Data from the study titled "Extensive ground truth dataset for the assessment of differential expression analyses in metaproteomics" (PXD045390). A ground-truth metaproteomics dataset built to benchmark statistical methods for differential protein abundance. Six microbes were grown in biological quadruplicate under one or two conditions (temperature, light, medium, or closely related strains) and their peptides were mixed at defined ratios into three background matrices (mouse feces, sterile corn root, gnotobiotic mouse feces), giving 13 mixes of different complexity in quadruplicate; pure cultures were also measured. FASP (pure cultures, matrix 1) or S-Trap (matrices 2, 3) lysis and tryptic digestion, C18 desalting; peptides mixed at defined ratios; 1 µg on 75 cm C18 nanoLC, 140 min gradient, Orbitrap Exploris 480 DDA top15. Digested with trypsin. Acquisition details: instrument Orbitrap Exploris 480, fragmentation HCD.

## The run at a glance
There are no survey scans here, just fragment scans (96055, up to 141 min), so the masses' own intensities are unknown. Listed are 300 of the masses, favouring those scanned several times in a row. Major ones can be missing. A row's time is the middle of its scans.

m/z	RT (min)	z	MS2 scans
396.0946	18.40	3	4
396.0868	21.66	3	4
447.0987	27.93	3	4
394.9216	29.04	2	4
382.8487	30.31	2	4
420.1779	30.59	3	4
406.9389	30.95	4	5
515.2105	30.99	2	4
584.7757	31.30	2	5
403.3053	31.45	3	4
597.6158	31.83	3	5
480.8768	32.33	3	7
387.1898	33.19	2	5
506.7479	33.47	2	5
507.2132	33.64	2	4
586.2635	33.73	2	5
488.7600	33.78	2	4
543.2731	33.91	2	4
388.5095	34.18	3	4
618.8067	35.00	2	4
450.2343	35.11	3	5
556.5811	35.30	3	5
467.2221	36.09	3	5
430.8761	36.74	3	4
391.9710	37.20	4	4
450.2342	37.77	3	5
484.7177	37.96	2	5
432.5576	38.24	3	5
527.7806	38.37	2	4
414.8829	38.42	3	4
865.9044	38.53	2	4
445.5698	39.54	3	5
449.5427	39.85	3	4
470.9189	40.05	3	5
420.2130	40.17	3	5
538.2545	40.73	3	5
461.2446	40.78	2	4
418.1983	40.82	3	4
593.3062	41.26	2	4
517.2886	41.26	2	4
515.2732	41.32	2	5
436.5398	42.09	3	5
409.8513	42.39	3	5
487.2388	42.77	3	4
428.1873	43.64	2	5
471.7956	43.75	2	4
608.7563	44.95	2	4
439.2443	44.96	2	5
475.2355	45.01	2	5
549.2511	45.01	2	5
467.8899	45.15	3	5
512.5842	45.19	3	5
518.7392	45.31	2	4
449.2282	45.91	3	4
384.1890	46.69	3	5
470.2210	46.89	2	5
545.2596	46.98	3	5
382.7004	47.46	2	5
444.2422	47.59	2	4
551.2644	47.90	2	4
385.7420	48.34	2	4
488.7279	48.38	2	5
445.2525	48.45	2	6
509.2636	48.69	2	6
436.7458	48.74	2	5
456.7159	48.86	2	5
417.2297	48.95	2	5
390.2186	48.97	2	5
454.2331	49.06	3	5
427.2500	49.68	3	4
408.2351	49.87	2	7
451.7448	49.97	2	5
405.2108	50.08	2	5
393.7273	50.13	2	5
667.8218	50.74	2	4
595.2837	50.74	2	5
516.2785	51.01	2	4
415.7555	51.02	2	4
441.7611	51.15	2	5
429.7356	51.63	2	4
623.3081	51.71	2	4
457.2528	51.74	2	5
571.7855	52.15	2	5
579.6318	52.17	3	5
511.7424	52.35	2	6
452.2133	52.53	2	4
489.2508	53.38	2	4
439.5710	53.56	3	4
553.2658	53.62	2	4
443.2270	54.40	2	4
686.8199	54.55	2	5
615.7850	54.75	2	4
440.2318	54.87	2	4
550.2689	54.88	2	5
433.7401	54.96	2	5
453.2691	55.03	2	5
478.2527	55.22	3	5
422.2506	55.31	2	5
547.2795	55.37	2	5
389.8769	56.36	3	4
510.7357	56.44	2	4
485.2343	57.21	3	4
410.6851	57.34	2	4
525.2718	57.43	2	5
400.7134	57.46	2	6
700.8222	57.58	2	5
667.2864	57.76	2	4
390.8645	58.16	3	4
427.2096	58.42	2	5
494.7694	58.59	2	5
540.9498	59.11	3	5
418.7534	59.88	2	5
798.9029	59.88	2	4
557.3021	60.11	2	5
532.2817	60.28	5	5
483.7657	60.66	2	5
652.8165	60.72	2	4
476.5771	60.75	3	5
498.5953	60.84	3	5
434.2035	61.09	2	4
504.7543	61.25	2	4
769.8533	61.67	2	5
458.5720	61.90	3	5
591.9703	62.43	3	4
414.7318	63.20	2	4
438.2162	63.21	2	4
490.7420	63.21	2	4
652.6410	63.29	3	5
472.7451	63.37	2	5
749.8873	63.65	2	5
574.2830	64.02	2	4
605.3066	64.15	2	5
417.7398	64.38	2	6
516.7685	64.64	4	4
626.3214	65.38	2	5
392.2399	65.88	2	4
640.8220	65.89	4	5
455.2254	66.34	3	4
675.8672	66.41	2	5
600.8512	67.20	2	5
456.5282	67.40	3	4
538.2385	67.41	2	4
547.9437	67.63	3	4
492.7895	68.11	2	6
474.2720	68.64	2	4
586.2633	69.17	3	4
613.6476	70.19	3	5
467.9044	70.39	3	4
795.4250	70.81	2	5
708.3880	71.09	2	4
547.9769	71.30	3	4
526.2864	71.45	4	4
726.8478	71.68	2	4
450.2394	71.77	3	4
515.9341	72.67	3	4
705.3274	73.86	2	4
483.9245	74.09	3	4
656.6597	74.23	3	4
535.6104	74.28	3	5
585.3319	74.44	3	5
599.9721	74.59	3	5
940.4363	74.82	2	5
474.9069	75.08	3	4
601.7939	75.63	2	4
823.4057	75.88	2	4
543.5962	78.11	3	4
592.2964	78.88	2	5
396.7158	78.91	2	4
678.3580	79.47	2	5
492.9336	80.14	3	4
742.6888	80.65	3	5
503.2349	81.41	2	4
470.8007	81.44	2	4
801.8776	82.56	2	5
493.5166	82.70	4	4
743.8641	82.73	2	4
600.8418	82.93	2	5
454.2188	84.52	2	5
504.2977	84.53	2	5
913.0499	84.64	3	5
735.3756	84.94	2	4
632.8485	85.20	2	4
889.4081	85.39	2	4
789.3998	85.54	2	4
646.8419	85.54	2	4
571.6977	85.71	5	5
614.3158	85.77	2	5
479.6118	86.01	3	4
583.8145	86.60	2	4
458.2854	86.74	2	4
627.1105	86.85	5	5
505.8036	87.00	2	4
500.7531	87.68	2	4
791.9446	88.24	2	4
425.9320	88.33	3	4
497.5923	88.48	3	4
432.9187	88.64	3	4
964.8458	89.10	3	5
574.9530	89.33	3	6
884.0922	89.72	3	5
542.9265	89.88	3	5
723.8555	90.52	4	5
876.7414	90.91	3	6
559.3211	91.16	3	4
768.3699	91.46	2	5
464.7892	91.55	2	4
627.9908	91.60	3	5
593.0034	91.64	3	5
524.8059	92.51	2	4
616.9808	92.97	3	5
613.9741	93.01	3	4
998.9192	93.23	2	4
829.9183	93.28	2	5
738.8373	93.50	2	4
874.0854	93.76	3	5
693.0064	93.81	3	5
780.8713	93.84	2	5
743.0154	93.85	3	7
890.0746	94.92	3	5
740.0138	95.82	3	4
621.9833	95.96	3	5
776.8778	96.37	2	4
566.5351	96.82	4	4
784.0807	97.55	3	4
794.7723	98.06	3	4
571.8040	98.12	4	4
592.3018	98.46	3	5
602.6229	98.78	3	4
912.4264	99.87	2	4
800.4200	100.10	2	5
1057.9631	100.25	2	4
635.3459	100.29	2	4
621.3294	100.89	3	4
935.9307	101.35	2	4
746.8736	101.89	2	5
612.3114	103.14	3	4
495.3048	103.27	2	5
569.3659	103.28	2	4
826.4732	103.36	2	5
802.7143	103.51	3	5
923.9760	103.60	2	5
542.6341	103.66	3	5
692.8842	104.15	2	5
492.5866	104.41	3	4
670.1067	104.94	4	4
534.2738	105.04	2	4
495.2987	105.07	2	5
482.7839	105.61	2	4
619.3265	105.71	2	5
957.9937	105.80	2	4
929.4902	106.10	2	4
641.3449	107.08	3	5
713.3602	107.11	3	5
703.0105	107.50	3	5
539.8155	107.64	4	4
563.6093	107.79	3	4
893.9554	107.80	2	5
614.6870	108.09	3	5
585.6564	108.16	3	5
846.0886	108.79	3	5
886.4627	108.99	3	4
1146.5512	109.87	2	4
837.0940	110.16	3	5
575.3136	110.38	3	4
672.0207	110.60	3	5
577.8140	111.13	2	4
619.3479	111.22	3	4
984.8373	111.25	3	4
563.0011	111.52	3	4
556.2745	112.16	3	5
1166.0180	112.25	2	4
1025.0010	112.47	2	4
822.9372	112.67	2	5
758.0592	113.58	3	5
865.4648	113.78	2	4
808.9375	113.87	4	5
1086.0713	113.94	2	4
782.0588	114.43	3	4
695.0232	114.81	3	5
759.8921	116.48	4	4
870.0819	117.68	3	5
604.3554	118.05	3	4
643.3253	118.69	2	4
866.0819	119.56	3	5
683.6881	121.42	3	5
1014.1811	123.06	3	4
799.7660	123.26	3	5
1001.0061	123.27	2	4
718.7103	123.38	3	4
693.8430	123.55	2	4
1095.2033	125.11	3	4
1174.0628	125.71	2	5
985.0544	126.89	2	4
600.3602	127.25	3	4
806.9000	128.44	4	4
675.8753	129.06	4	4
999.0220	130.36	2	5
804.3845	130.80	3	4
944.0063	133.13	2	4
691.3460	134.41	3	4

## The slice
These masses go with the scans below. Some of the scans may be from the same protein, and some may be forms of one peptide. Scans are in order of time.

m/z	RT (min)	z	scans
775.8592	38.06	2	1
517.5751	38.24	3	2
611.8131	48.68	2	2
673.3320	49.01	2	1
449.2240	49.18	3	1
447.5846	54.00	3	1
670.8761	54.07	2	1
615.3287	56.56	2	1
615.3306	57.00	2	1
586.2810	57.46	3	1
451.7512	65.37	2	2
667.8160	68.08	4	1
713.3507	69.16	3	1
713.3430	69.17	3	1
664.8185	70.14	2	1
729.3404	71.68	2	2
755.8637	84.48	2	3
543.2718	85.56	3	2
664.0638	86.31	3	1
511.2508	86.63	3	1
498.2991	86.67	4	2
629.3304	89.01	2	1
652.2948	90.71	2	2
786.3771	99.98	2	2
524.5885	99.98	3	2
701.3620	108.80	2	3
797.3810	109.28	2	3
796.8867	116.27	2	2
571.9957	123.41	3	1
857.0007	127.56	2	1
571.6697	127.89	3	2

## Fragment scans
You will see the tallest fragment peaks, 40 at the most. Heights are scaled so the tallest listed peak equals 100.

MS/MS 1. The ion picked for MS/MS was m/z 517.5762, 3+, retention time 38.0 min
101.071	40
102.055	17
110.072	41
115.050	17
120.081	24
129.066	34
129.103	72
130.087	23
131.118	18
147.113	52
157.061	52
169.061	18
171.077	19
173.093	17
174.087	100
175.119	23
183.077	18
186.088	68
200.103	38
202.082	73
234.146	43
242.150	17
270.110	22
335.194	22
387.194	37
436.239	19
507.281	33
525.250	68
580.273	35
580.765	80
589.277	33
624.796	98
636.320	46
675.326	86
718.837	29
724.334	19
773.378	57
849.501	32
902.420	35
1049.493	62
Candidate: NSTAQFEHEATTSK
P(correct): 0.99
Protein: Iron-sulfur cluster formation subunit protein (sufB, Q1MG53, Rhizobium johnstonii)
Peak identities:
y1: 147.11
y2: 234.15
y3: 335.19
y4: 436.24
y5: 507.28
y6: 636.32
y7: 773.38
y7++: 387.19
y8: 902.42
y9: 1049.49
y9++: 525.25
y10++: 589.28
y11++: 624.80
y12++: 675.33
y13++: 718.84
b2: 202.08
y1-H2O: 129.10
y1-NH3: 130.09
y10-H2O++: 580.27
y10-NH3++: 580.77
a2: 174.09
internal TA: 173.09
internal AQ: 200.10
imm Q: 101.07
imm E: 102.06
imm H: 110.07
imm F: 120.08

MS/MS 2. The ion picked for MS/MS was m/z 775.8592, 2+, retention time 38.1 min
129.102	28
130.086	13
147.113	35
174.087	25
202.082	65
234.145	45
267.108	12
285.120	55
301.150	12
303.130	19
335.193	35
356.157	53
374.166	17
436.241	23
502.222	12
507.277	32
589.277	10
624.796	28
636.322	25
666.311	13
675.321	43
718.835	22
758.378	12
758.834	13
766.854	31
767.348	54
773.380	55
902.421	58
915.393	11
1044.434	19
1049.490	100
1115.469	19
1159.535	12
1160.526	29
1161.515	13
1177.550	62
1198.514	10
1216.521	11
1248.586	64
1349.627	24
The same neutral mass as scan 1, in a different charge state and at about the same time. Shared peaks include that scan's y6, y7, y8, y9, y10++, y11++, y12++ and y13++.
Candidate: NSTAQFEHEATTSK
P(correct): 0.99
Protein: Iron-sulfur cluster formation subunit protein (sufB, Q1MG53, Rhizobium johnstonii)
Peak identities:
y1: 147.11
y2: 234.15
y3: 335.19
y4: 436.24
y5: 507.28
y6: 636.32
y7: 773.38
y8: 902.42
y9: 1049.49
y10: 1177.55
y10++: 589.28
y11: 1248.59
y11++: 624.80
y12: 1349.63
y12++: 675.32
y13++: 718.84
b2: 202.08
b3: 303.13
b4: 374.17
b5: 502.22
b8: 915.39
b9: 1044.43
b10: 1115.47
b11: 1216.52
y1-H2O: 129.10
y1-NH3: 130.09
y10-H2O: 1159.54
y10-NH3: 1160.53
y12-H2O++: 666.31
b3-H2O: 285.12
b4-H2O: 356.16
b11-H2O: 1198.51
a2: 174.09
precursor-H2O++: 766.85
precursor-NH3++: 767.35
internal EH: 267.11
internal TAQ: 301.15

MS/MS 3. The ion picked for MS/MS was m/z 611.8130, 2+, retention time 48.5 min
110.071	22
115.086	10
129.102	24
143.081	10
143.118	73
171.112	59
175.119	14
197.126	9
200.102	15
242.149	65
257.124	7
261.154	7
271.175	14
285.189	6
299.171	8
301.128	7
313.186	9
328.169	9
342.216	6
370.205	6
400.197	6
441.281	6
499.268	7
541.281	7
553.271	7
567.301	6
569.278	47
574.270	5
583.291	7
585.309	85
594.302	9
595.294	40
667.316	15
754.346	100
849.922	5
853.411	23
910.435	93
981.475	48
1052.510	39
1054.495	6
Candidate: GIAAGVSNNTYR
P(correct): 0.99
Protein: Iron-sulfur cluster formation subunit protein (sufB, Q1MG53, Rhizobium johnstonii)
Peak identities:
y1: 175.12
y4: 553.27
y5: 667.32
y6: 754.35
y7: 853.41
y8: 910.44
y9: 981.48
y10: 1052.51
b2: 171.11
b3: 242.15
b4: 313.19
b5: 370.21
a2: 143.12
a4: 285.19
internal AA-CO: 115.09
internal AA: 143.08
internal AAG: 200.10
internal AAGV: 299.17

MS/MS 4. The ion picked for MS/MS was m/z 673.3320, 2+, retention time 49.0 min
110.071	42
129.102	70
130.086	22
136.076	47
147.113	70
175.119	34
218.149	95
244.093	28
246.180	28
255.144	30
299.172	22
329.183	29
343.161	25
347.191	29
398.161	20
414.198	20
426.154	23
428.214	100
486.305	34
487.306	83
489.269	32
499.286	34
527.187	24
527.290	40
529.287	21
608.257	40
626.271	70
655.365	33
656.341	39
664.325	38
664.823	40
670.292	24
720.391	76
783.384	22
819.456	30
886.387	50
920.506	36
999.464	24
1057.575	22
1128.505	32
Candidate: C(cam)GAHTVPYIEAK
P(correct): 0.99
Protein: Iron-sulfur cluster formation subunit protein (sufB, Q1MG53, Rhizobium johnstonii)
Peak identities:
y1: 147.11
y2: 218.15
y3: 347.19
y6: 720.39
y7: 819.46
y8: 920.51
y9: 1057.58
y9++: 529.29
b4: 426.15
b6: 626.27
b8: 886.39
b9: 999.46
b10: 1128.51
y1-H2O: 129.10
y1-NH3: 130.09
y3-H2O: 329.18
b6-H2O: 608.26
a4: 398.16
precursor-H2O++: 664.33
precursor-NH3++: 664.82
imm H: 110.07
imm Y: 136.08

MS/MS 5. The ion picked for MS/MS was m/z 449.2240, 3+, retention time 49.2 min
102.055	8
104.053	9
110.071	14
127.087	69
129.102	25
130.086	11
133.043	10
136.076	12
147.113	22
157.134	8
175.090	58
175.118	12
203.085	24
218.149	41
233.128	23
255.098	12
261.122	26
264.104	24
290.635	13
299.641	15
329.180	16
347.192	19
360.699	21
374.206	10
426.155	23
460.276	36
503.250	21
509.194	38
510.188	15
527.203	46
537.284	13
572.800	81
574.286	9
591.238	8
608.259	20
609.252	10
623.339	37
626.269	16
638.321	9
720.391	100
The same neutral mass as scan 4, at another charge and at about the same time. Shared peaks include scan 4's b4, b6, y1, y2, y3 and y6.
Candidate: C(cam)GAHTVPYIEAK
P(correct): 0.99
Protein: Iron-sulfur cluster formation subunit protein (sufB, Q1MG53, Rhizobium johnstonii)
Peak identities:
y1: 147.11
y2: 218.15
y3: 347.19
y4: 460.28
y5: 623.34
y6: 720.39
y6++: 360.70
b4: 426.16
b5: 527.20
b5++: 264.10
b6: 626.27
y1-H2O: 129.10
y1-NH3: 130.09
y3-H2O: 329.18
b5-H2O: 509.19
b5-H2O++: 255.10
b6-H2O: 608.26
a1: 133.04
internal PY-CO: 233.13
internal PY: 261.12
internal PYI: 374.21
internal PYIE: 503.25
internal PYIEA: 574.29
imm E: 102.06
imm H: 110.07
imm Y: 136.08

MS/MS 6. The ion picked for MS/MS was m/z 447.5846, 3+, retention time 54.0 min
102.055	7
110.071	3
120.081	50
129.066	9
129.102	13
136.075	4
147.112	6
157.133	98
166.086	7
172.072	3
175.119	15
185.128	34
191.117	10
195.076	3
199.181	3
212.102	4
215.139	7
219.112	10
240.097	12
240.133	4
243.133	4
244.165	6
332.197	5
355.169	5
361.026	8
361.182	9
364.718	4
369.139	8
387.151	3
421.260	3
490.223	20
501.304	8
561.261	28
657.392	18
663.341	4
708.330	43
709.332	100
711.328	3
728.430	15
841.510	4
Candidate: EQEILAGVEKPK
P(correct): 0.99
Protein: Iron-sulfur cluster formation subunit protein (sufB, Q1MG53, Rhizobium johnstonii)
Peak identities:
y1: 147.11
y2: 244.17
y4: 501.30
y6: 657.39
y7: 728.43
y7++: 364.72
y8: 841.51
y8++: 421.26
b3: 387.15
y1-H2O: 129.10
b2-H2O: 240.10
b3-H2O: 369.14
a1: 102.06
Further peaks fit a co-eluting peptide: AIFAEADR (2+), giving y1 175.12, b2 185.13, b3 332.20, y3 361.18, y4 490.22, y5 561.26, y6 708.33

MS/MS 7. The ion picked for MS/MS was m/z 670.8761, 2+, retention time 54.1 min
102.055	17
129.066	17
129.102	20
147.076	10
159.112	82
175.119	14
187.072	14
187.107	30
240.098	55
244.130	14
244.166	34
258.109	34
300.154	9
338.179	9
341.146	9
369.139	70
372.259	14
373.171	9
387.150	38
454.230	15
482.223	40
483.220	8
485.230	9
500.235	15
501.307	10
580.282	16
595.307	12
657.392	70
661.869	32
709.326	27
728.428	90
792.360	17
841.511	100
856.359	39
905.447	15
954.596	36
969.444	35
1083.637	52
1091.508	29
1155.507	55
Same neutral mass as scan 6, in a different charge state and at about the same time. The peaks in common include scan 6's b3, y2, y4, y6, y7 and y8.
Candidate: EQEILAGVEKPK
P(correct): 0.99
Protein: Iron-sulfur cluster formation subunit protein (sufB, Q1MG53, Rhizobium johnstonii)
Peak identities:
y2: 244.17
y3: 372.26
y4: 501.31
y6: 657.39
y7: 728.43
y8: 841.51
y9: 954.60
y10: 1083.64
b2: 258.11
b3: 387.15
b4: 500.24
y1-H2O: 129.10
b2-H2O: 240.10
b3-H2O: 369.14
b4-H2O: 482.22
b5-H2O: 595.31
a1: 102.06
precursor-H2O++: 661.87
internal AG: 129.07
Further peaks fit a co-eluting peptide: SVGELM(ox)ENQYR (2+), giving y1 175.12, b2 187.11, b3 244.13, y2 338.18, b4 373.17, y4 580.28, y5 709.33, y6 856.36, y7 969.44, y9 1155.51

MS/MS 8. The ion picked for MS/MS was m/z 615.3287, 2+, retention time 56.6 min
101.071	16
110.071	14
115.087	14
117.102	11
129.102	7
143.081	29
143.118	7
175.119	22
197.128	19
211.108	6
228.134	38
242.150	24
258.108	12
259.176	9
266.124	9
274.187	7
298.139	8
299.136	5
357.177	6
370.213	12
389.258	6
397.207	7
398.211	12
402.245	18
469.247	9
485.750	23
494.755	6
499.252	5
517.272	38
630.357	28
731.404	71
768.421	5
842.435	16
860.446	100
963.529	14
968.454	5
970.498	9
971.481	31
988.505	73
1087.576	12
Candidate: AAVQETIDQVR
P(correct): 0.99
Protein: Iron-sulfur cluster formation subunit protein (sufB, Q1MG53, Rhizobium johnstonii)
Peak identities:
y1: 175.12
y2: 274.19
y3: 402.25
y4: 517.27
y5: 630.36
y6: 731.40
y7: 860.45
y8: 988.51
y8++: 494.76
y9: 1087.58
b2: 143.08
b3: 242.15
b5: 499.25
y7-H2O: 842.44
y8-H2O: 970.50
y8-NH3: 971.48
y8-H2O++: 485.75
a2: 115.09
internal VQ: 228.13
internal QE: 258.11
internal VQE: 357.18
imm Q: 101.07

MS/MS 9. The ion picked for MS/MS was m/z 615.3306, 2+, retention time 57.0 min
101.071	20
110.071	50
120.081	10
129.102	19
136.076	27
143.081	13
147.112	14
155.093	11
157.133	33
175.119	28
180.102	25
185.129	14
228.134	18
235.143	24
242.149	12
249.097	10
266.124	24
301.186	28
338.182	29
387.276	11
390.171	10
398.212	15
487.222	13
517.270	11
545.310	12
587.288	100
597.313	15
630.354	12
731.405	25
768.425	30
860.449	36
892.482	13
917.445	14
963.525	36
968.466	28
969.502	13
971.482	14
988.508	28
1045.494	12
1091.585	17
The same precursor as scan 8 and at about the same time. Recurring here: that scan's b2, b3, y1, y4, y5, y6, y7 and y8.
Candidate: AAVQETIDQVR
P(correct): 0.99
Protein: Iron-sulfur cluster formation subunit protein (sufB, Q1MG53, Rhizobium johnstonii)
Peak identities:
y1: 175.12
y4: 517.27
y5: 630.35
y6: 731.41
y7: 860.45
y8: 988.51
b2: 143.08
b3: 242.15
y8-NH3: 971.48
imm Q: 101.07

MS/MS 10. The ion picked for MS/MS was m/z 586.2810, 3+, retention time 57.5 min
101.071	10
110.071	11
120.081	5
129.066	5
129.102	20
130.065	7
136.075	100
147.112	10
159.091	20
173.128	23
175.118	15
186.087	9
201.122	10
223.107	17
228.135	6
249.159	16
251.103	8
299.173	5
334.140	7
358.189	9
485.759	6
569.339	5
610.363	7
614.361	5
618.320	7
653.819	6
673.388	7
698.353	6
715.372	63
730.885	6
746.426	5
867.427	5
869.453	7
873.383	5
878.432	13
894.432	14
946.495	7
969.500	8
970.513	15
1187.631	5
Candidate: YSTVQNWYPGDKNGK
P(correct): 0.90
Protein: Iron-sulfur cluster formation subunit protein (sufB, Q1MG53, Rhizobium johnstonii)
Peak identities:
y1: 147.11
y6: 618.32
y7: 715.37
y7++: 358.19
y8: 878.43
y11++: 653.82
b2: 251.10
y1-H2O: 129.10
y7-NH3: 698.35
b3-H2O: 334.14
a2: 223.11
internal TV-CO: 173.13
internal TV: 201.12
internal VQ: 228.14
imm Q: 101.07
imm Y: 136.08
imm W: 159.09

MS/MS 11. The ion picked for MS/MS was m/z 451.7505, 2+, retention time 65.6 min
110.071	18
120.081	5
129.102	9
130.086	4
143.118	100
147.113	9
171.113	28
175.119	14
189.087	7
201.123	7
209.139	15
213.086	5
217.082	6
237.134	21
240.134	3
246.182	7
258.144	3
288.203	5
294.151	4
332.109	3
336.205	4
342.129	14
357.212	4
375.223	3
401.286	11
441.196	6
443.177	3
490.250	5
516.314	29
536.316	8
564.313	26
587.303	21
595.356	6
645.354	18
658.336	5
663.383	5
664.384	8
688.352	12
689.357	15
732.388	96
Candidate: GLSEDIIR
P(correct): 0.99
Protein: Iron-sulfur cluster formation subunit protein (sufB, Q1MG53, Rhizobium johnstonii)
Peak identities:
y1: 175.12
y2: 288.20
y3: 401.29
y4: 516.31
y5: 645.35
y6: 732.39
b2: 171.11
b3: 258.14
b3-H2O: 240.13
a2: 143.12
internal SE-CO: 189.09
internal LS: 201.12
internal SE: 217.08
internal SED: 332.11
Further peaks fit a co-eluting peptide: HVVDIVTPDEVK (3+), giving y1 147.11, b2 237.13, y2 246.18, b3 336.21, y3 375.22, y4 490.25, b5 564.31, y5 587.30, b6 663.38, y6 688.35

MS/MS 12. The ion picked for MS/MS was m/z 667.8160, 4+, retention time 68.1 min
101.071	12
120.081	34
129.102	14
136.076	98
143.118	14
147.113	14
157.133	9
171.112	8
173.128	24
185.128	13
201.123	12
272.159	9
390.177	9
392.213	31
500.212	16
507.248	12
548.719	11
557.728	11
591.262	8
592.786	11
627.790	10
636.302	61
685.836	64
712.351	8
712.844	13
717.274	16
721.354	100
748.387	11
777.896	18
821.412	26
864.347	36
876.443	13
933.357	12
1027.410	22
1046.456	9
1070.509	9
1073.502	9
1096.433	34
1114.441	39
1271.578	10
Candidate: GDDSRGEFYSIAVSNGHQQIDSGTK
P(correct): 0.90
Protein: Iron-sulfur cluster formation subunit protein (sufB, Q1MG53, Rhizobium johnstonii)
Peak identities:
y1: 147.11
y4: 392.21
y7: 748.39
y8: 876.44
y11++: 592.79
y12++: 636.30
y13++: 685.84
y14++: 721.35
y15++: 777.90
y16++: 821.41
b7: 717.27
b8: 864.35
b9: 1027.41
b10: 1114.44
b10++: 557.73
y1-H2O: 129.10
y12-NH3++: 627.79
y14-H2O++: 712.35
y14-NH3++: 712.84
b10-H2O: 1096.43
b10-H2O++: 548.72
internal AV-CO: 143.12
internal IA-CO: 157.13
internal AV: 171.11
internal SI-CO: 173.13
internal IA: 185.13
internal SI: 201.12
internal SIA: 272.16
imm Q: 101.07
imm F: 120.08
imm Y: 136.08

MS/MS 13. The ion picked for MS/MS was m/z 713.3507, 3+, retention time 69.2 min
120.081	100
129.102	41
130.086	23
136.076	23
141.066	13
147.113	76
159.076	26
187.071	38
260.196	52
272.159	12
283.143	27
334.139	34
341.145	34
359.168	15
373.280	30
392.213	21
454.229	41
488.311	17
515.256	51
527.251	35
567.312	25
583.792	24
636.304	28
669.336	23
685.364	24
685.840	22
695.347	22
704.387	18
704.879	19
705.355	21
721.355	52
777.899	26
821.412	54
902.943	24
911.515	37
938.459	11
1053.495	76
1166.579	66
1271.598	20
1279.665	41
Compared with scan 12, the neutral mass is about 530.20 Da lighter. Recurring here: that scan's y1, y4, y12++, y13++, y14++, y15++ and y16++. Shifted by that mass: that scan's b7 to 187.07 (b2 here), b8 to 334.14 (b3 here).
Candidate: GEFYSIAVSNGHQQIDSGTK
P(correct): 0.90
Protein: Iron-sulfur cluster formation subunit protein (sufB, Q1MG53, Rhizobium johnstonii)
Peak identities:
y1: 147.11
y4: 392.21
y12: 1271.60
y12++: 636.30
y13++: 685.84
y14++: 721.36
y15++: 777.90
y16++: 821.41
y17++: 902.94
b2: 187.07
b3: 334.14
y1-H2O: 129.10
y1-NH3: 130.09
y10-NH3: 1053.50
y10-NH3++: 527.25
a2: 159.08
internal SIA: 272.16
imm F: 120.08
imm Y: 136.08
Further peaks fit a co-eluting peptide: SRDGVPTPQDIIK (2+), giving y2 260.20, b3 359.17, y3 373.28, y4 488.31, b5 515.26, y8 911.52, b11 1166.58, b12 1279.67

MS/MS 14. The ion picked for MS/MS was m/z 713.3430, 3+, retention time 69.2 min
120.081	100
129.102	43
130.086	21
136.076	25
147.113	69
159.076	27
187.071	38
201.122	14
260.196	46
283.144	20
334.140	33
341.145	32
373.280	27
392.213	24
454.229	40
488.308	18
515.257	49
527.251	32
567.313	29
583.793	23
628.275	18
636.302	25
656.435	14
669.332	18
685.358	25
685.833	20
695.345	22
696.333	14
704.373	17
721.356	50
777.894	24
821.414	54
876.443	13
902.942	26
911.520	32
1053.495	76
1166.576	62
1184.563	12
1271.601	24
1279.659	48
Same precursor as scan 13 and at about the same time. Shared peaks include that scan's y4, y12, y12++, y13++, y14++, y15++, y16++ and y17++.
Candidate: GEFYSIAVSNGHQQIDSGTK
P(correct): 0.99
Protein: Iron-sulfur cluster formation subunit protein (sufB, Q1MG53, Rhizobium johnstonii)
Peak identities:
y1: 147.11
y4: 392.21
y8: 876.44
y11: 1184.56
y12: 1271.60
y12++: 636.30
y13++: 685.83
y14++: 721.36
y15++: 777.89
y16++: 821.41
y17++: 902.94
b2: 187.07
b3: 334.14
y1-H2O: 129.10
y1-NH3: 130.09
y10-NH3: 1053.50
y10-NH3++: 527.25
a2: 159.08
internal SI: 201.12
imm F: 120.08
imm Y: 136.08
Further peaks fit a co-eluting peptide: SRDGVPTPQDIIK (2+), giving y2 260.20, y3 373.28, y4 488.31, b5 515.26, y8 911.52, b11 1166.58, b12 1279.66

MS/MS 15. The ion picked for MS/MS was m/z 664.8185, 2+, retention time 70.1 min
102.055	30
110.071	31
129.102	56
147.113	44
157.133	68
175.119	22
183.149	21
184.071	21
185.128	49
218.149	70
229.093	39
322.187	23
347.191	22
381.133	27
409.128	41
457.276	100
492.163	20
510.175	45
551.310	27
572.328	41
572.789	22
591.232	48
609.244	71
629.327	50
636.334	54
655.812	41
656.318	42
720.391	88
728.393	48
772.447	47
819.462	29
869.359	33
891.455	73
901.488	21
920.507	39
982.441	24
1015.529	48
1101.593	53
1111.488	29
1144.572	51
Relative to scan 4, the neutral mass is about 17.03 Da lighter. Recurring here: that scan's y1, y2, y3, y6, y7 and y8. Shifted by that mass: that scan's b4 to 409.13, b6 to 609.24, b8 to 869.36, b9 to 982.44, b10 to 1111.49.
Candidate: C(pyrocam)GAHTVPYIEAK
P(correct): 0.70
Protein: Iron-sulfur cluster formation subunit protein (sufB, Q1MG53, Rhizobium johnstonii), if the peptide is right
Peak identities:
y1: 147.11
y2: 218.15
y3: 347.19
y6: 720.39
y7: 819.46
y8: 920.51
b4: 409.13
b5: 510.18
b6: 609.24
b8: 869.36
b9: 982.44
b10: 1111.49
y1-H2O: 129.10
b5-H2O: 492.16
b6-H2O: 591.23
a4: 381.13
precursor-H2O++: 655.81
imm E: 102.06
imm H: 110.07
precursor-H2O++ isotope: 656.32

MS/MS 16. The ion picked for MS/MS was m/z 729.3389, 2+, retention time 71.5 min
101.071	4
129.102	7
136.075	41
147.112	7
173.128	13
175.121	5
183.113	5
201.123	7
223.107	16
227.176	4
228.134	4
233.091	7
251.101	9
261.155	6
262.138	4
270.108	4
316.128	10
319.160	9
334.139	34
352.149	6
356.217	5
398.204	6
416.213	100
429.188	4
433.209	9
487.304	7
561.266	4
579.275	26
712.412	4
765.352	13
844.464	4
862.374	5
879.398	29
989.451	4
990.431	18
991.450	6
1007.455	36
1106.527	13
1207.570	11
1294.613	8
Compared with scan 10, this peptide measures about 299.16 Da lighter. The peaks in common include scan 10's b2 and y1. Shifted by that mass: scan 10's y6 to 319.16 (y3 here), y7 to 416.21 (y4 here).
Candidate: YSTVQNWYPGDK
P(correct): 0.99
Protein: Iron-sulfur cluster formation subunit protein (sufB, Q1MG53, Rhizobium johnstonii)
Peak identities:
y1: 147.11
y2: 262.14
y3: 319.16
y4: 416.21
y6: 765.35
y8: 1007.46
y9: 1106.53
y10: 1207.57
y11: 1294.61
b2: 251.10
b3: 352.15
b5: 579.28
b7: 879.40
y1-H2O: 129.10
y4-H2O: 398.20
y8-H2O: 989.45
y8-NH3: 990.43
b2-H2O: 233.09
b3-H2O: 334.14
b4-H2O: 433.21
b5-H2O: 561.27
b7-NH3: 862.37
a2: 223.11
internal TV-CO: 173.13
internal TV-H2O: 183.11
internal TV: 201.12
internal VQ: 228.13
internal PGD: 270.11
internal QNW: 429.19
imm Q: 101.07
imm Y: 136.08

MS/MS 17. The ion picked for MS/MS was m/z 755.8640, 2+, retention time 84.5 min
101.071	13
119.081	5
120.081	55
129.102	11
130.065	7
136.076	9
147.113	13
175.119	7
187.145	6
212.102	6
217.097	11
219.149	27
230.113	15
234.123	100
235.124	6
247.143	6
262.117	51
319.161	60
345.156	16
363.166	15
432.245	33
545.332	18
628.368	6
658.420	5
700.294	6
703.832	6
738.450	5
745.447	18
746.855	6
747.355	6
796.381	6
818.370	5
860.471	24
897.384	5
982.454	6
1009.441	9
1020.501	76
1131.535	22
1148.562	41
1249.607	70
Candidate: NFTQC(cam)DSLLIGDK
P(correct): 0.99
Protein: Iron-sulfur cluster formation subunit protein (sufB, Q1MG53, Rhizobium johnstonii)
Peak identities:
y1: 147.11
y3: 319.16
y4: 432.25
y5: 545.33
y7: 745.45
y8: 860.47
y9: 1020.50
y10: 1148.56
b2: 262.12
b3: 363.17
y1-H2O: 129.10
y10-NH3: 1131.54
b3-H2O: 345.16
a2: 234.12
precursor-H2O++: 746.86
precursor-NH3++: 747.36
internal TQ-H2O: 212.10
internal TQ: 230.11
imm Q: 101.07
imm F: 120.08

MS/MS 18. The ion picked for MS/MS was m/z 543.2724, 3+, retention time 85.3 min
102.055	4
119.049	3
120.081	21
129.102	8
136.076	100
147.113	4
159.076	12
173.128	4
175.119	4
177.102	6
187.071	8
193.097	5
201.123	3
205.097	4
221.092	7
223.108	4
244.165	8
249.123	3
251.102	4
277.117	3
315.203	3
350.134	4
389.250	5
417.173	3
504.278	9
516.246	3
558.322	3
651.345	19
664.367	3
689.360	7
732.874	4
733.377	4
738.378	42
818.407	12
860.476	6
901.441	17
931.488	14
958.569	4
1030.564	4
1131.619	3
Candidate: YGFETVIEMDKAPK
P(correct): 0.99
Protein: Iron-sulfur cluster formation subunit protein (sufB, Q1MG53, Rhizobium johnstonii)
Peak identities:
y1: 147.11
y2: 244.17
y3: 315.20
y5: 558.32
y6: 689.36
y7: 818.41
y8: 931.49
y9: 1030.56
y10: 1131.62
y13++: 732.87
b2: 221.09
y1-H2O: 129.10
a2: 193.10
internal TV-CO: 173.13
internal GF-CO: 177.10
internal TV: 201.12
internal GF: 205.10
internal FE-CO: 249.12
internal FE: 277.12
imm E: 102.06
imm F: 120.08
imm Y: 136.08
y13++ isotope: 733.38
Further peaks fit a co-eluting peptide: DAYSFDLTR (2+), giving y1 175.12, b2 187.07, b3 350.13, y3 389.25, y4 504.28, y5 651.35, y6 738.38, y7 901.44

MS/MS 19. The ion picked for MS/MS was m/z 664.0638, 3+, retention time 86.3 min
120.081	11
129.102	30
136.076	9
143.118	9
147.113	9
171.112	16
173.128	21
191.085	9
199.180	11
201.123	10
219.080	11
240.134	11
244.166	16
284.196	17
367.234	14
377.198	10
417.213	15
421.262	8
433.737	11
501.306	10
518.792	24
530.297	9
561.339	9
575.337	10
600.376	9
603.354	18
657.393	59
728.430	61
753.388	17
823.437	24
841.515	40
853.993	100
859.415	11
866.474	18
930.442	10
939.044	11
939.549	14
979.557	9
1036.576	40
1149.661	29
Relative to scan 7, the neutral mass is about 649.43 Da heavier. The peaks in common include that scan's y2, y4, y6, y7 and y8. Shifted by that mass: scan 7's b3 to 1036.58 (b9 here), b4 to 1149.66 (b10 here).
Candidate: LGIPLREQEILAGVEKPK
P(correct): 0.99
Protein: Iron-sulfur cluster formation subunit protein (sufB, Q1MG53, Rhizobium johnstonii)
Peak identities:
y1: 147.11
y2: 244.17
y4: 501.31
y5: 600.38
y6: 657.39
y7: 728.43
y8: 841.52
y8++: 421.26
y15++: 853.99
y17++: 939.04
b2: 171.11
b3: 284.20
b9: 1036.58
b9++: 518.79
b10: 1149.66
b10++: 575.34
y1-H2O: 129.10
a2: 143.12
internal PLREQE: 753.39
y17++ isotope: 939.55

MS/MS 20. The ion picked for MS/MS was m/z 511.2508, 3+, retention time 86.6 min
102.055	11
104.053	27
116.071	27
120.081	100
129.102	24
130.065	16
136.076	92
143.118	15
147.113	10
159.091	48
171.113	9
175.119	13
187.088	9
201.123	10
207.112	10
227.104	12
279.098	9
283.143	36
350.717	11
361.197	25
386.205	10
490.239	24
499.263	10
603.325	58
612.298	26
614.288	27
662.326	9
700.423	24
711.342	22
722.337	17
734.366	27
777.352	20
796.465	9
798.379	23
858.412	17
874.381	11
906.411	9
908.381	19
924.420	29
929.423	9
Candidate: KQEPEWMLEWR
P(correct): 0.99
Protein: Iron-sulfur cluster formation subunit protein (sufB, Q1MG53, Rhizobium johnstonii)
Peak identities:
y1: 175.12
y2: 361.20
y3: 490.24
y4: 603.33
y5: 734.37
b3: 386.21
b5: 612.30
b6: 798.38
b7: 929.42
b2-H2O++: 120.08
internal EP: 227.10
imm E: 102.06
imm M: 104.05
imm W: 159.09

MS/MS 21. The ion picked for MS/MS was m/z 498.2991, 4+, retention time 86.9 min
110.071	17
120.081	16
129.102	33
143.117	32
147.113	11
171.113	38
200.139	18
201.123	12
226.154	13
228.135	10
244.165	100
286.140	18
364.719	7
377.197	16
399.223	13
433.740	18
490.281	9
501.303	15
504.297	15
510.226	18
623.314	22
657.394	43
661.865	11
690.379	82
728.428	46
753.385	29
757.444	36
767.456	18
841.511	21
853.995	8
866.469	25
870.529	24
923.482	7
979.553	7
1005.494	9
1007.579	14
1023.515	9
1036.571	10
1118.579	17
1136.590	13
The same neutral mass as scan 19, at another charge. Shared peaks include that scan's b9, y1, y2, y4, y6, y7, y8 and y15++.
Candidate: LGIPLREQEILAGVEKPK
P(correct): 0.99
Protein: Iron-sulfur cluster formation subunit protein (sufB, Q1MG53, Rhizobium johnstonii)
Peak identities:
y1: 147.11
y2: 244.17
y4: 501.30
y6: 657.39
y7: 728.43
y7++: 364.72
y8: 841.51
y15++: 854.00
b2: 171.11
b9: 1036.57
y1-H2O: 129.10
y2-H2O: 226.15
y12-H2O++: 661.87
a2: 143.12
internal AGV: 228.14
internal PLREQE: 753.39
Further peaks fit a co-eluting peptide: IGDSIHIAEVTLPK (3+), giving b3 286.14, b6 623.31, y7 757.44, y8 870.53, b11 1136.59

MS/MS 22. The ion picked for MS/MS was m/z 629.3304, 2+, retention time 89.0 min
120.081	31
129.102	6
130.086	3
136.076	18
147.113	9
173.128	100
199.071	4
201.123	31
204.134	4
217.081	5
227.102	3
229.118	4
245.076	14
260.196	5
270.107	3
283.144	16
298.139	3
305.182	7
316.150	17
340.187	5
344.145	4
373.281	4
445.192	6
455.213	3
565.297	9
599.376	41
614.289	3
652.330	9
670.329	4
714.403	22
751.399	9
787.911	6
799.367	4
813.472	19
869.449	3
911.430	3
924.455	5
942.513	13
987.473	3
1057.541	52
Candidate: SLDEVDPELLK
P(correct): 0.99
Protein: Iron-sulfur cluster formation subunit protein (sufB, Q1MG53, Rhizobium johnstonii)
Peak identities:
y1: 147.11
y2: 260.20
y3: 373.28
y5: 599.38
y6: 714.40
y7: 813.47
y8: 942.51
y9: 1057.54
b2: 201.12
b3: 316.15
b4: 445.19
y1-H2O: 129.10
y1-NH3: 130.09
b3-H2O: 298.14
a2: 173.13
internal DE-CO: 217.08
internal PE: 227.10
internal LD: 229.12
internal DE: 245.08
internal PEL: 340.19
internal DEV: 344.15
internal DPEL: 455.21
Further peaks fit a co-eluting peptide: FYDLNRDPIVSPYTGK (3+), giving y2 204.13, y3 305.18, y5 565.30, y6 652.33, y7 751.40

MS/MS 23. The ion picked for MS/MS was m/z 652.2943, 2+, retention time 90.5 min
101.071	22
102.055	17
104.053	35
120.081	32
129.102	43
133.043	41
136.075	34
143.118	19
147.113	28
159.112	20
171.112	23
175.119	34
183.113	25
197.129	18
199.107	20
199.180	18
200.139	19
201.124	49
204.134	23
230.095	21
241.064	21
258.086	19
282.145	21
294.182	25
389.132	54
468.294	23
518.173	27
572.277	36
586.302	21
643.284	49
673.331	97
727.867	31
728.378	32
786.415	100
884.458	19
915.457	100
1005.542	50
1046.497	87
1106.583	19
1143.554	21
Candidate: C(cam)PMELSTYFR
P(correct): 0.99
Protein: Iron-sulfur cluster formation subunit protein (sufB, Q1MG53, Rhizobium johnstonii)
Peak identities:
y1: 175.12
y4: 586.30
y5: 673.33
y6: 786.42
y7: 915.46
y8: 1046.50
y9: 1143.55
y9++: 572.28
b3: 389.13
b4: 518.17
a1: 133.04
a2: 230.10
precursor-H2O++: 643.28
internal LS-H2O: 183.11
internal LS: 201.12
imm E: 102.06
imm M: 104.05
imm F: 120.08
imm Y: 136.08

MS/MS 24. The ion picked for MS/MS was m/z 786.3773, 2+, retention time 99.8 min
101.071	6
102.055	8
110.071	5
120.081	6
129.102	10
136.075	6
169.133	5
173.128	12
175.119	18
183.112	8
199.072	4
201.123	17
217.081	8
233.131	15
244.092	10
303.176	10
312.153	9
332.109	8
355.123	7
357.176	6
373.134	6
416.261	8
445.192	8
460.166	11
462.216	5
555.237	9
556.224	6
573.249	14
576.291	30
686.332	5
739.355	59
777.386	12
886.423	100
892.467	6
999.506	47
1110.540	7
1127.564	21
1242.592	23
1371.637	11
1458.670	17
Candidate: ISEDQLFYC(cam)LQR
P(correct): 0.99
Protein: Iron-sulfur cluster formation subunit protein (sufB, Q1MG53, Rhizobium johnstonii)
Peak identities:
y1: 175.12
y2: 303.18
y3: 416.26
y4: 576.29
y5: 739.36
y6: 886.42
y7: 999.51
y8: 1127.56
y9: 1242.59
y10: 1371.64
y11: 1458.67
b2: 201.12
b4: 445.19
b5: 573.25
b6: 686.33
y8-NH3: 1110.54
b2-H2O: 183.11
b3-H2O: 312.15
b5-H2O: 555.24
b5-NH3: 556.22
a2: 173.13
internal SE-H2O: 199.07
internal SE: 217.08
internal DQ: 244.09
internal SED: 332.11
internal EDQ-H2O: 355.12
internal DQL: 357.18
internal EDQ: 373.13
internal SEDQ: 460.17
imm Q: 101.07
imm E: 102.06
imm F: 120.08
imm Y: 136.08

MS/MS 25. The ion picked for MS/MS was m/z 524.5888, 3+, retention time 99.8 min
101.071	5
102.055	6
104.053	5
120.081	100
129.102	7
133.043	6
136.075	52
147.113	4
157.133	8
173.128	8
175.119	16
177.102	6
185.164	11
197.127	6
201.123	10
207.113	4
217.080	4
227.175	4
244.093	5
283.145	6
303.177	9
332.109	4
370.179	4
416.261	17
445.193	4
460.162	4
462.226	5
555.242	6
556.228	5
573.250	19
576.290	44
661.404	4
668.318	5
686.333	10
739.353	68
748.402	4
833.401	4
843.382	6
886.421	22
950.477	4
The same neutral mass as scan 24, at another charge and at about the same time. Recurring here: that scan's b5, b6, y1, y2, y3, y4, y5 and y6.
Candidate: ISEDQLFYC(cam)LQR
P(correct): 0.99
Protein: Iron-sulfur cluster formation subunit protein (sufB, Q1MG53, Rhizobium johnstonii)
Peak identities:
y1: 175.12
y2: 303.18
y3: 416.26
y4: 576.29
y5: 739.35
y5++: 370.18
y6: 886.42
b2: 201.12
b4: 445.19
b5: 573.25
b6: 686.33
b7: 833.40
b5-H2O: 555.24
b5-NH3: 556.23
b6-H2O: 668.32
a2: 173.13
internal SE: 217.08
internal DQ: 244.09
internal SED: 332.11
imm Q: 101.07
imm E: 102.06
imm F: 120.08
imm C(cam): 133.04
imm Y: 136.08

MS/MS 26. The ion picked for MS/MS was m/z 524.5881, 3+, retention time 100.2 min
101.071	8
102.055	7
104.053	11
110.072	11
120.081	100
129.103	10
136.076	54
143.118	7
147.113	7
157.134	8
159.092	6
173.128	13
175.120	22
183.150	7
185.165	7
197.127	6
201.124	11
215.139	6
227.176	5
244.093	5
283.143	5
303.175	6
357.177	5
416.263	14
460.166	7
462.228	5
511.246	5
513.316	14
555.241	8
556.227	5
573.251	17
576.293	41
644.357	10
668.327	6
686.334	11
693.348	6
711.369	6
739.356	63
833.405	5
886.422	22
Same precursor as scan 25 and at about the same time. Shared peaks include that scan's b6, b7, y1, y2, y3, y4, y5 and y6.
Candidate: ISEDQLFYC(cam)LQR
P(correct): 0.99
Protein: Iron-sulfur cluster formation subunit protein (sufB, Q1MG53, Rhizobium johnstonii)
Peak identities:
y1: 175.12
y2: 303.18
y3: 416.26
y4: 576.29
y5: 739.36
y6: 886.42
b2: 201.12
b5: 573.25
b6: 686.33
b7: 833.41
b5-H2O: 555.24
b5-NH3: 556.23
b6-H2O: 668.33
a2: 173.13
internal DQ: 244.09
internal DQL: 357.18
internal SEDQ: 460.17
imm Q: 101.07
imm E: 102.06
imm F: 120.08
imm Y: 136.08

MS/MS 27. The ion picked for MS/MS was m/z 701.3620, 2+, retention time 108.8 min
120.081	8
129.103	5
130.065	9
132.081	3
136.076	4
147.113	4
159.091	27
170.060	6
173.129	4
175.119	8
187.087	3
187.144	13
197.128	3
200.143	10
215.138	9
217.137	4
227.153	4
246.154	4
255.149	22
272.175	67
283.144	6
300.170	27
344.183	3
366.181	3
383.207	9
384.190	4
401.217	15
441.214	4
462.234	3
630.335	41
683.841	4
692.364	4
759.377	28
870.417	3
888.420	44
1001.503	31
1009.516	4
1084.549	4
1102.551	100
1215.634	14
Candidate: WLTLEEPTWAR
P(correct): 0.99
Protein: Iron-sulfur cluster formation subunit protein (sufB, Q1MG53, Rhizobium johnstonii)
Peak identities:
y1: 175.12
y2: 246.15
y5: 630.34
y6: 759.38
y7: 888.42
y8: 1001.50
y9: 1102.55
y10: 1215.63
b2: 300.17
b3: 401.22
y7-H2O: 870.42
y9-H2O: 1084.55
b3-H2O: 383.21
a2: 272.18
internal LT-CO: 187.14
internal LT-H2O: 197.13
internal LT: 215.14
internal TLE: 344.18
imm W: 159.09

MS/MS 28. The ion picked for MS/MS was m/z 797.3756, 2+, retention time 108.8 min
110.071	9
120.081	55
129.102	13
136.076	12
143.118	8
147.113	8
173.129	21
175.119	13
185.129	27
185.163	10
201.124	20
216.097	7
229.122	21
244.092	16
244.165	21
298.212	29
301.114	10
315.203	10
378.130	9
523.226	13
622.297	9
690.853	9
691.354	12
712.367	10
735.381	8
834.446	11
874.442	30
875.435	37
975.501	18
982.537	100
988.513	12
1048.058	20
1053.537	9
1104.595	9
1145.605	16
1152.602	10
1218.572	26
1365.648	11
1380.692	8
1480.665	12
Candidate: IDFN(deam)DIYYYAAPK
P(correct): 0.98
Protein: Iron-sulfur cluster formation subunit protein (sufB, Q1MG53, Rhizobium johnstonii)
Peak identities:
y1: 147.11
y2: 244.17
y3: 315.20
y6: 712.37
y7: 875.44
y8: 988.51
y10: 1218.57
y11: 1365.65
y12: 1480.67
b2: 229.12
y1-H2O: 129.10
a2: 201.12
internal DFN(deam): 378.13
imm F: 120.08
imm Y: 136.08

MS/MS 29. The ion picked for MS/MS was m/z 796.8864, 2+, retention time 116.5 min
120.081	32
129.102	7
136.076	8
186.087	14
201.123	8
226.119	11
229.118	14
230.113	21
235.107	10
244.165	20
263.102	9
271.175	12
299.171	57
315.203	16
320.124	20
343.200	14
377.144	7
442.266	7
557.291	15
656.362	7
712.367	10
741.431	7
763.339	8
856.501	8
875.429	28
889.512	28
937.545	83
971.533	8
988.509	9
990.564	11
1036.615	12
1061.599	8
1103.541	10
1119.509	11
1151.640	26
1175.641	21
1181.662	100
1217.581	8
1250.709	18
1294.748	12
Against scan 28, the neutral mass is about 0.98 Da lighter. The peaks in common include scan 28's b2, y2, y3, y6, y7 and y8. Moved by the same mass: that scan's y10 to 1217.58.
Candidate: IDFNDIYYYAAPK
P(correct): 0.99
Protein: Iron-sulfur cluster formation subunit protein (sufB, Q1MG53, Rhizobium johnstonii)
Peak identities:
y2: 244.17
y3: 315.20
y6: 712.37
y7: 875.43
y8: 988.51
y9: 1103.54
y10: 1217.58
b2: 229.12
y1-H2O: 129.10
a2: 201.12
internal DFN: 377.14
imm F: 120.08
imm Y: 136.08
Further peaks fit a co-eluting peptide: TGAIVDVPVGPELLGR (2+), giving b3 230.11, b4 343.20, b5 442.27, b6 557.29, b7 656.36, y9 937.55, y10 1036.62, y11 1151.64, y12 1250.71

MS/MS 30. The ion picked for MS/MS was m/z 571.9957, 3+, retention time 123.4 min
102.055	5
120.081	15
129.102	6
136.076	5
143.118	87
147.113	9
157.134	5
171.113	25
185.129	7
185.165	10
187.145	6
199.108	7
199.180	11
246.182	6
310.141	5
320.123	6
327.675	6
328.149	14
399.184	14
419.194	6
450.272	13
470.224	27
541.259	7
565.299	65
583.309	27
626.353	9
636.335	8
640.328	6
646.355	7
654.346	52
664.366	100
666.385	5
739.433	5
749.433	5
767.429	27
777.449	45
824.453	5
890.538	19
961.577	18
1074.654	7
Candidate: GIPTEAAIALIVN(deam)GFVK
P(correct): 0.99
Protein: Iron-sulfur cluster formation subunit protein (sufB, Q1MG53, Rhizobium johnstonii)
Peak identities:
y1: 147.11
y2: 246.18
y4: 450.27
y5: 565.30
y6: 664.37
y7: 777.45
y8: 890.54
y9: 961.58
y10: 1074.65
b2: 171.11
b7: 640.33
b9: 824.45
y1-H2O: 129.10
a2: 143.12
internal AI-CO: 157.13
internal AI: 185.13
internal PT: 199.11
internal PTE-H2O: 310.14
internal N(deam)GF: 320.12
internal PTE: 328.15
internal VN(deam)GF: 419.19
internal PTEAA: 470.22
internal PTEAAI: 583.31
imm E: 102.06
imm F: 120.08

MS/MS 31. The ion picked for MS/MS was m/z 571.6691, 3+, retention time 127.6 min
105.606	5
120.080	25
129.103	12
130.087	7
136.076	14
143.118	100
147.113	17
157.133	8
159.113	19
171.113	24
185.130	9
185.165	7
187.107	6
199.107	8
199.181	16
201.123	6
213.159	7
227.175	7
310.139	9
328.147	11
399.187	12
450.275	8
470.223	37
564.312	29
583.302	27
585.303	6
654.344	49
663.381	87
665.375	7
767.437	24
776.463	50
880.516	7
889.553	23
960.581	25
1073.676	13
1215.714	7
Compared with scan 30, the neutral mass is about 0.98 Da lighter. The peaks in common include that scan's b2, y1 and y4. Moved by the same mass: that scan's y5 to 564.31, y6 to 663.38, y7 to 776.46, y8 to 889.55, y9 to 960.58.
Candidate: GIPTEAAIALIVNGFVK
P(correct): 0.99
Protein: Iron-sulfur cluster formation subunit protein (sufB, Q1MG53, Rhizobium johnstonii)
Peak identities:
y1: 147.11
y4: 450.28
y5: 564.31
y6: 663.38
y7: 776.46
y8: 889.55
y9: 960.58
y10: 1073.68
b2: 171.11
y1-H2O: 129.10
y1-NH3: 130.09
a2: 143.12
internal AI-CO: 157.13
internal AI: 185.13
internal IV-CO: 185.17
internal PT: 199.11
internal LI-CO: 199.18
internal IV: 213.16
internal LI: 227.18
internal PTE-H2O: 310.14
internal PTE: 328.15
internal PTEA: 399.19
internal PTEAA: 470.22
imm F: 120.08

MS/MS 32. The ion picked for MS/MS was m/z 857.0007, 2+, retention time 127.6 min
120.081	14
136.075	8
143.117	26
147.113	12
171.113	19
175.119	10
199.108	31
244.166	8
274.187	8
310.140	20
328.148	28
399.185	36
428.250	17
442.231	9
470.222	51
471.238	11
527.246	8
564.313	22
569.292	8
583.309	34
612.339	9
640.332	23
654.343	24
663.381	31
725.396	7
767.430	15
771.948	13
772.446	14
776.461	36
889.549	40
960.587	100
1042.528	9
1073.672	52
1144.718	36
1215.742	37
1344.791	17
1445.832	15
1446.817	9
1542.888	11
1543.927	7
Same neutral mass as scan 31, in a different charge state and at about the same time. Shared peaks include scan 31's b2, y1, y5, y6, y7, y8, y9 and y10.
Candidate: GIPTEAAIALIVNGFVK
P(correct): 0.99
Protein: Iron-sulfur cluster formation subunit protein (sufB, Q1MG53, Rhizobium johnstonii)
Peak identities:
y1: 147.11
y5: 564.31
y6: 663.38
y7: 776.46
y8: 889.55
y9: 960.59
y10: 1073.67
y11: 1144.72
y12: 1215.74
y13: 1344.79
y14: 1445.83
y15: 1542.89
y15++: 771.95
b2: 171.11
b6: 569.29
b7: 640.33
a2: 143.12
internal PT: 199.11
internal PTE-H2O: 310.14
internal PTE: 328.15
internal PTEA: 399.19
internal PTEAA: 470.22
internal PTEAAI: 583.31
imm F: 120.08
y15++ isotope: 772.45

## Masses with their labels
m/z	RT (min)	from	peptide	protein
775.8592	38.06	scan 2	NSTAQFEHEATTSK	sufB
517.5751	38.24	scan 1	NSTAQFEHEATTSK	sufB
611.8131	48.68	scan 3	GIAAGVSNNTYR	sufB
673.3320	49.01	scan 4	C(cam)GAHTVPYIEAK	sufB
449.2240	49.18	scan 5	C(cam)GAHTVPYIEAK	sufB
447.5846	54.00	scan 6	EQEILAGVEKPK	sufB
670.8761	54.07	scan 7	EQEILAGVEKPK	sufB
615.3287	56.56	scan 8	AAVQETIDQVR	sufB
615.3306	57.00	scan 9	AAVQETIDQVR	sufB
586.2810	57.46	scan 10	YSTVQNWYPGDKNGK	sufB
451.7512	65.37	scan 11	GLSEDIIR	sufB
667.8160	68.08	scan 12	GDDSRGEFYSIAVSNGHQQIDSGTK	sufB
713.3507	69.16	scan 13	GEFYSIAVSNGHQQIDSGTK	sufB
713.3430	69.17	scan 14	GEFYSIAVSNGHQQIDSGTK	sufB
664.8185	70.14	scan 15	C(pyrocam)GAHTVPYIEAK (uncertain)	sufB, if the peptide is right
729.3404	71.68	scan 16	YSTVQNWYPGDK	sufB
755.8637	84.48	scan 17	NFTQC(cam)DSLLIGDK	sufB
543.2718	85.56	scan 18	YGFETVIEMDKAPK	sufB
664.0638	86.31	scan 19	LGIPLREQEILAGVEKPK	sufB
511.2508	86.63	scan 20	KQEPEWMLEWR	sufB
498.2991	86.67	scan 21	LGIPLREQEILAGVEKPK	sufB
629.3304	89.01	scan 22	SLDEVDPELLK	sufB
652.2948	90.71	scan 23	C(cam)PMELSTYFR	sufB
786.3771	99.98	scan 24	ISEDQLFYC(cam)LQR	sufB
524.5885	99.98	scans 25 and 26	ISEDQLFYC(cam)LQR	sufB
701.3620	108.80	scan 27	WLTLEEPTWAR	sufB
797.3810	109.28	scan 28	IDFN(deam)DIYYYAAPK	sufB
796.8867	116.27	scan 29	IDFNDIYYYAAPK	sufB
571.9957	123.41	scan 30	GIPTEAAIALIVN(deam)GFVK	sufB
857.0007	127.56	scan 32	GIPTEAAIALIVNGFVK	sufB
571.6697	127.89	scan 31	GIPTEAAIALIVNGFVK	sufB

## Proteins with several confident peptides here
- Scans 1, 2, 3, 4, 5, 6, 7, 8, 9, 10, 11, 12, 13, 14, 16, 17, 18, 19, 20, 21, 22, 23, 24, 25, 26, 27, 28, 29, 30, 31 and 32: 20 peptides of Iron-sulfur cluster formation subunit protein (sufB, Q1MG53, Rhizobium johnstonii). These scans cover residues 2-12, 21-42, 48-58, 65-75, 81-93, 100-110, 115-132, 210-219, 274-288, 330-354, 370-381 and 395-462 of its 489 residues. Scan 15 may belong here too.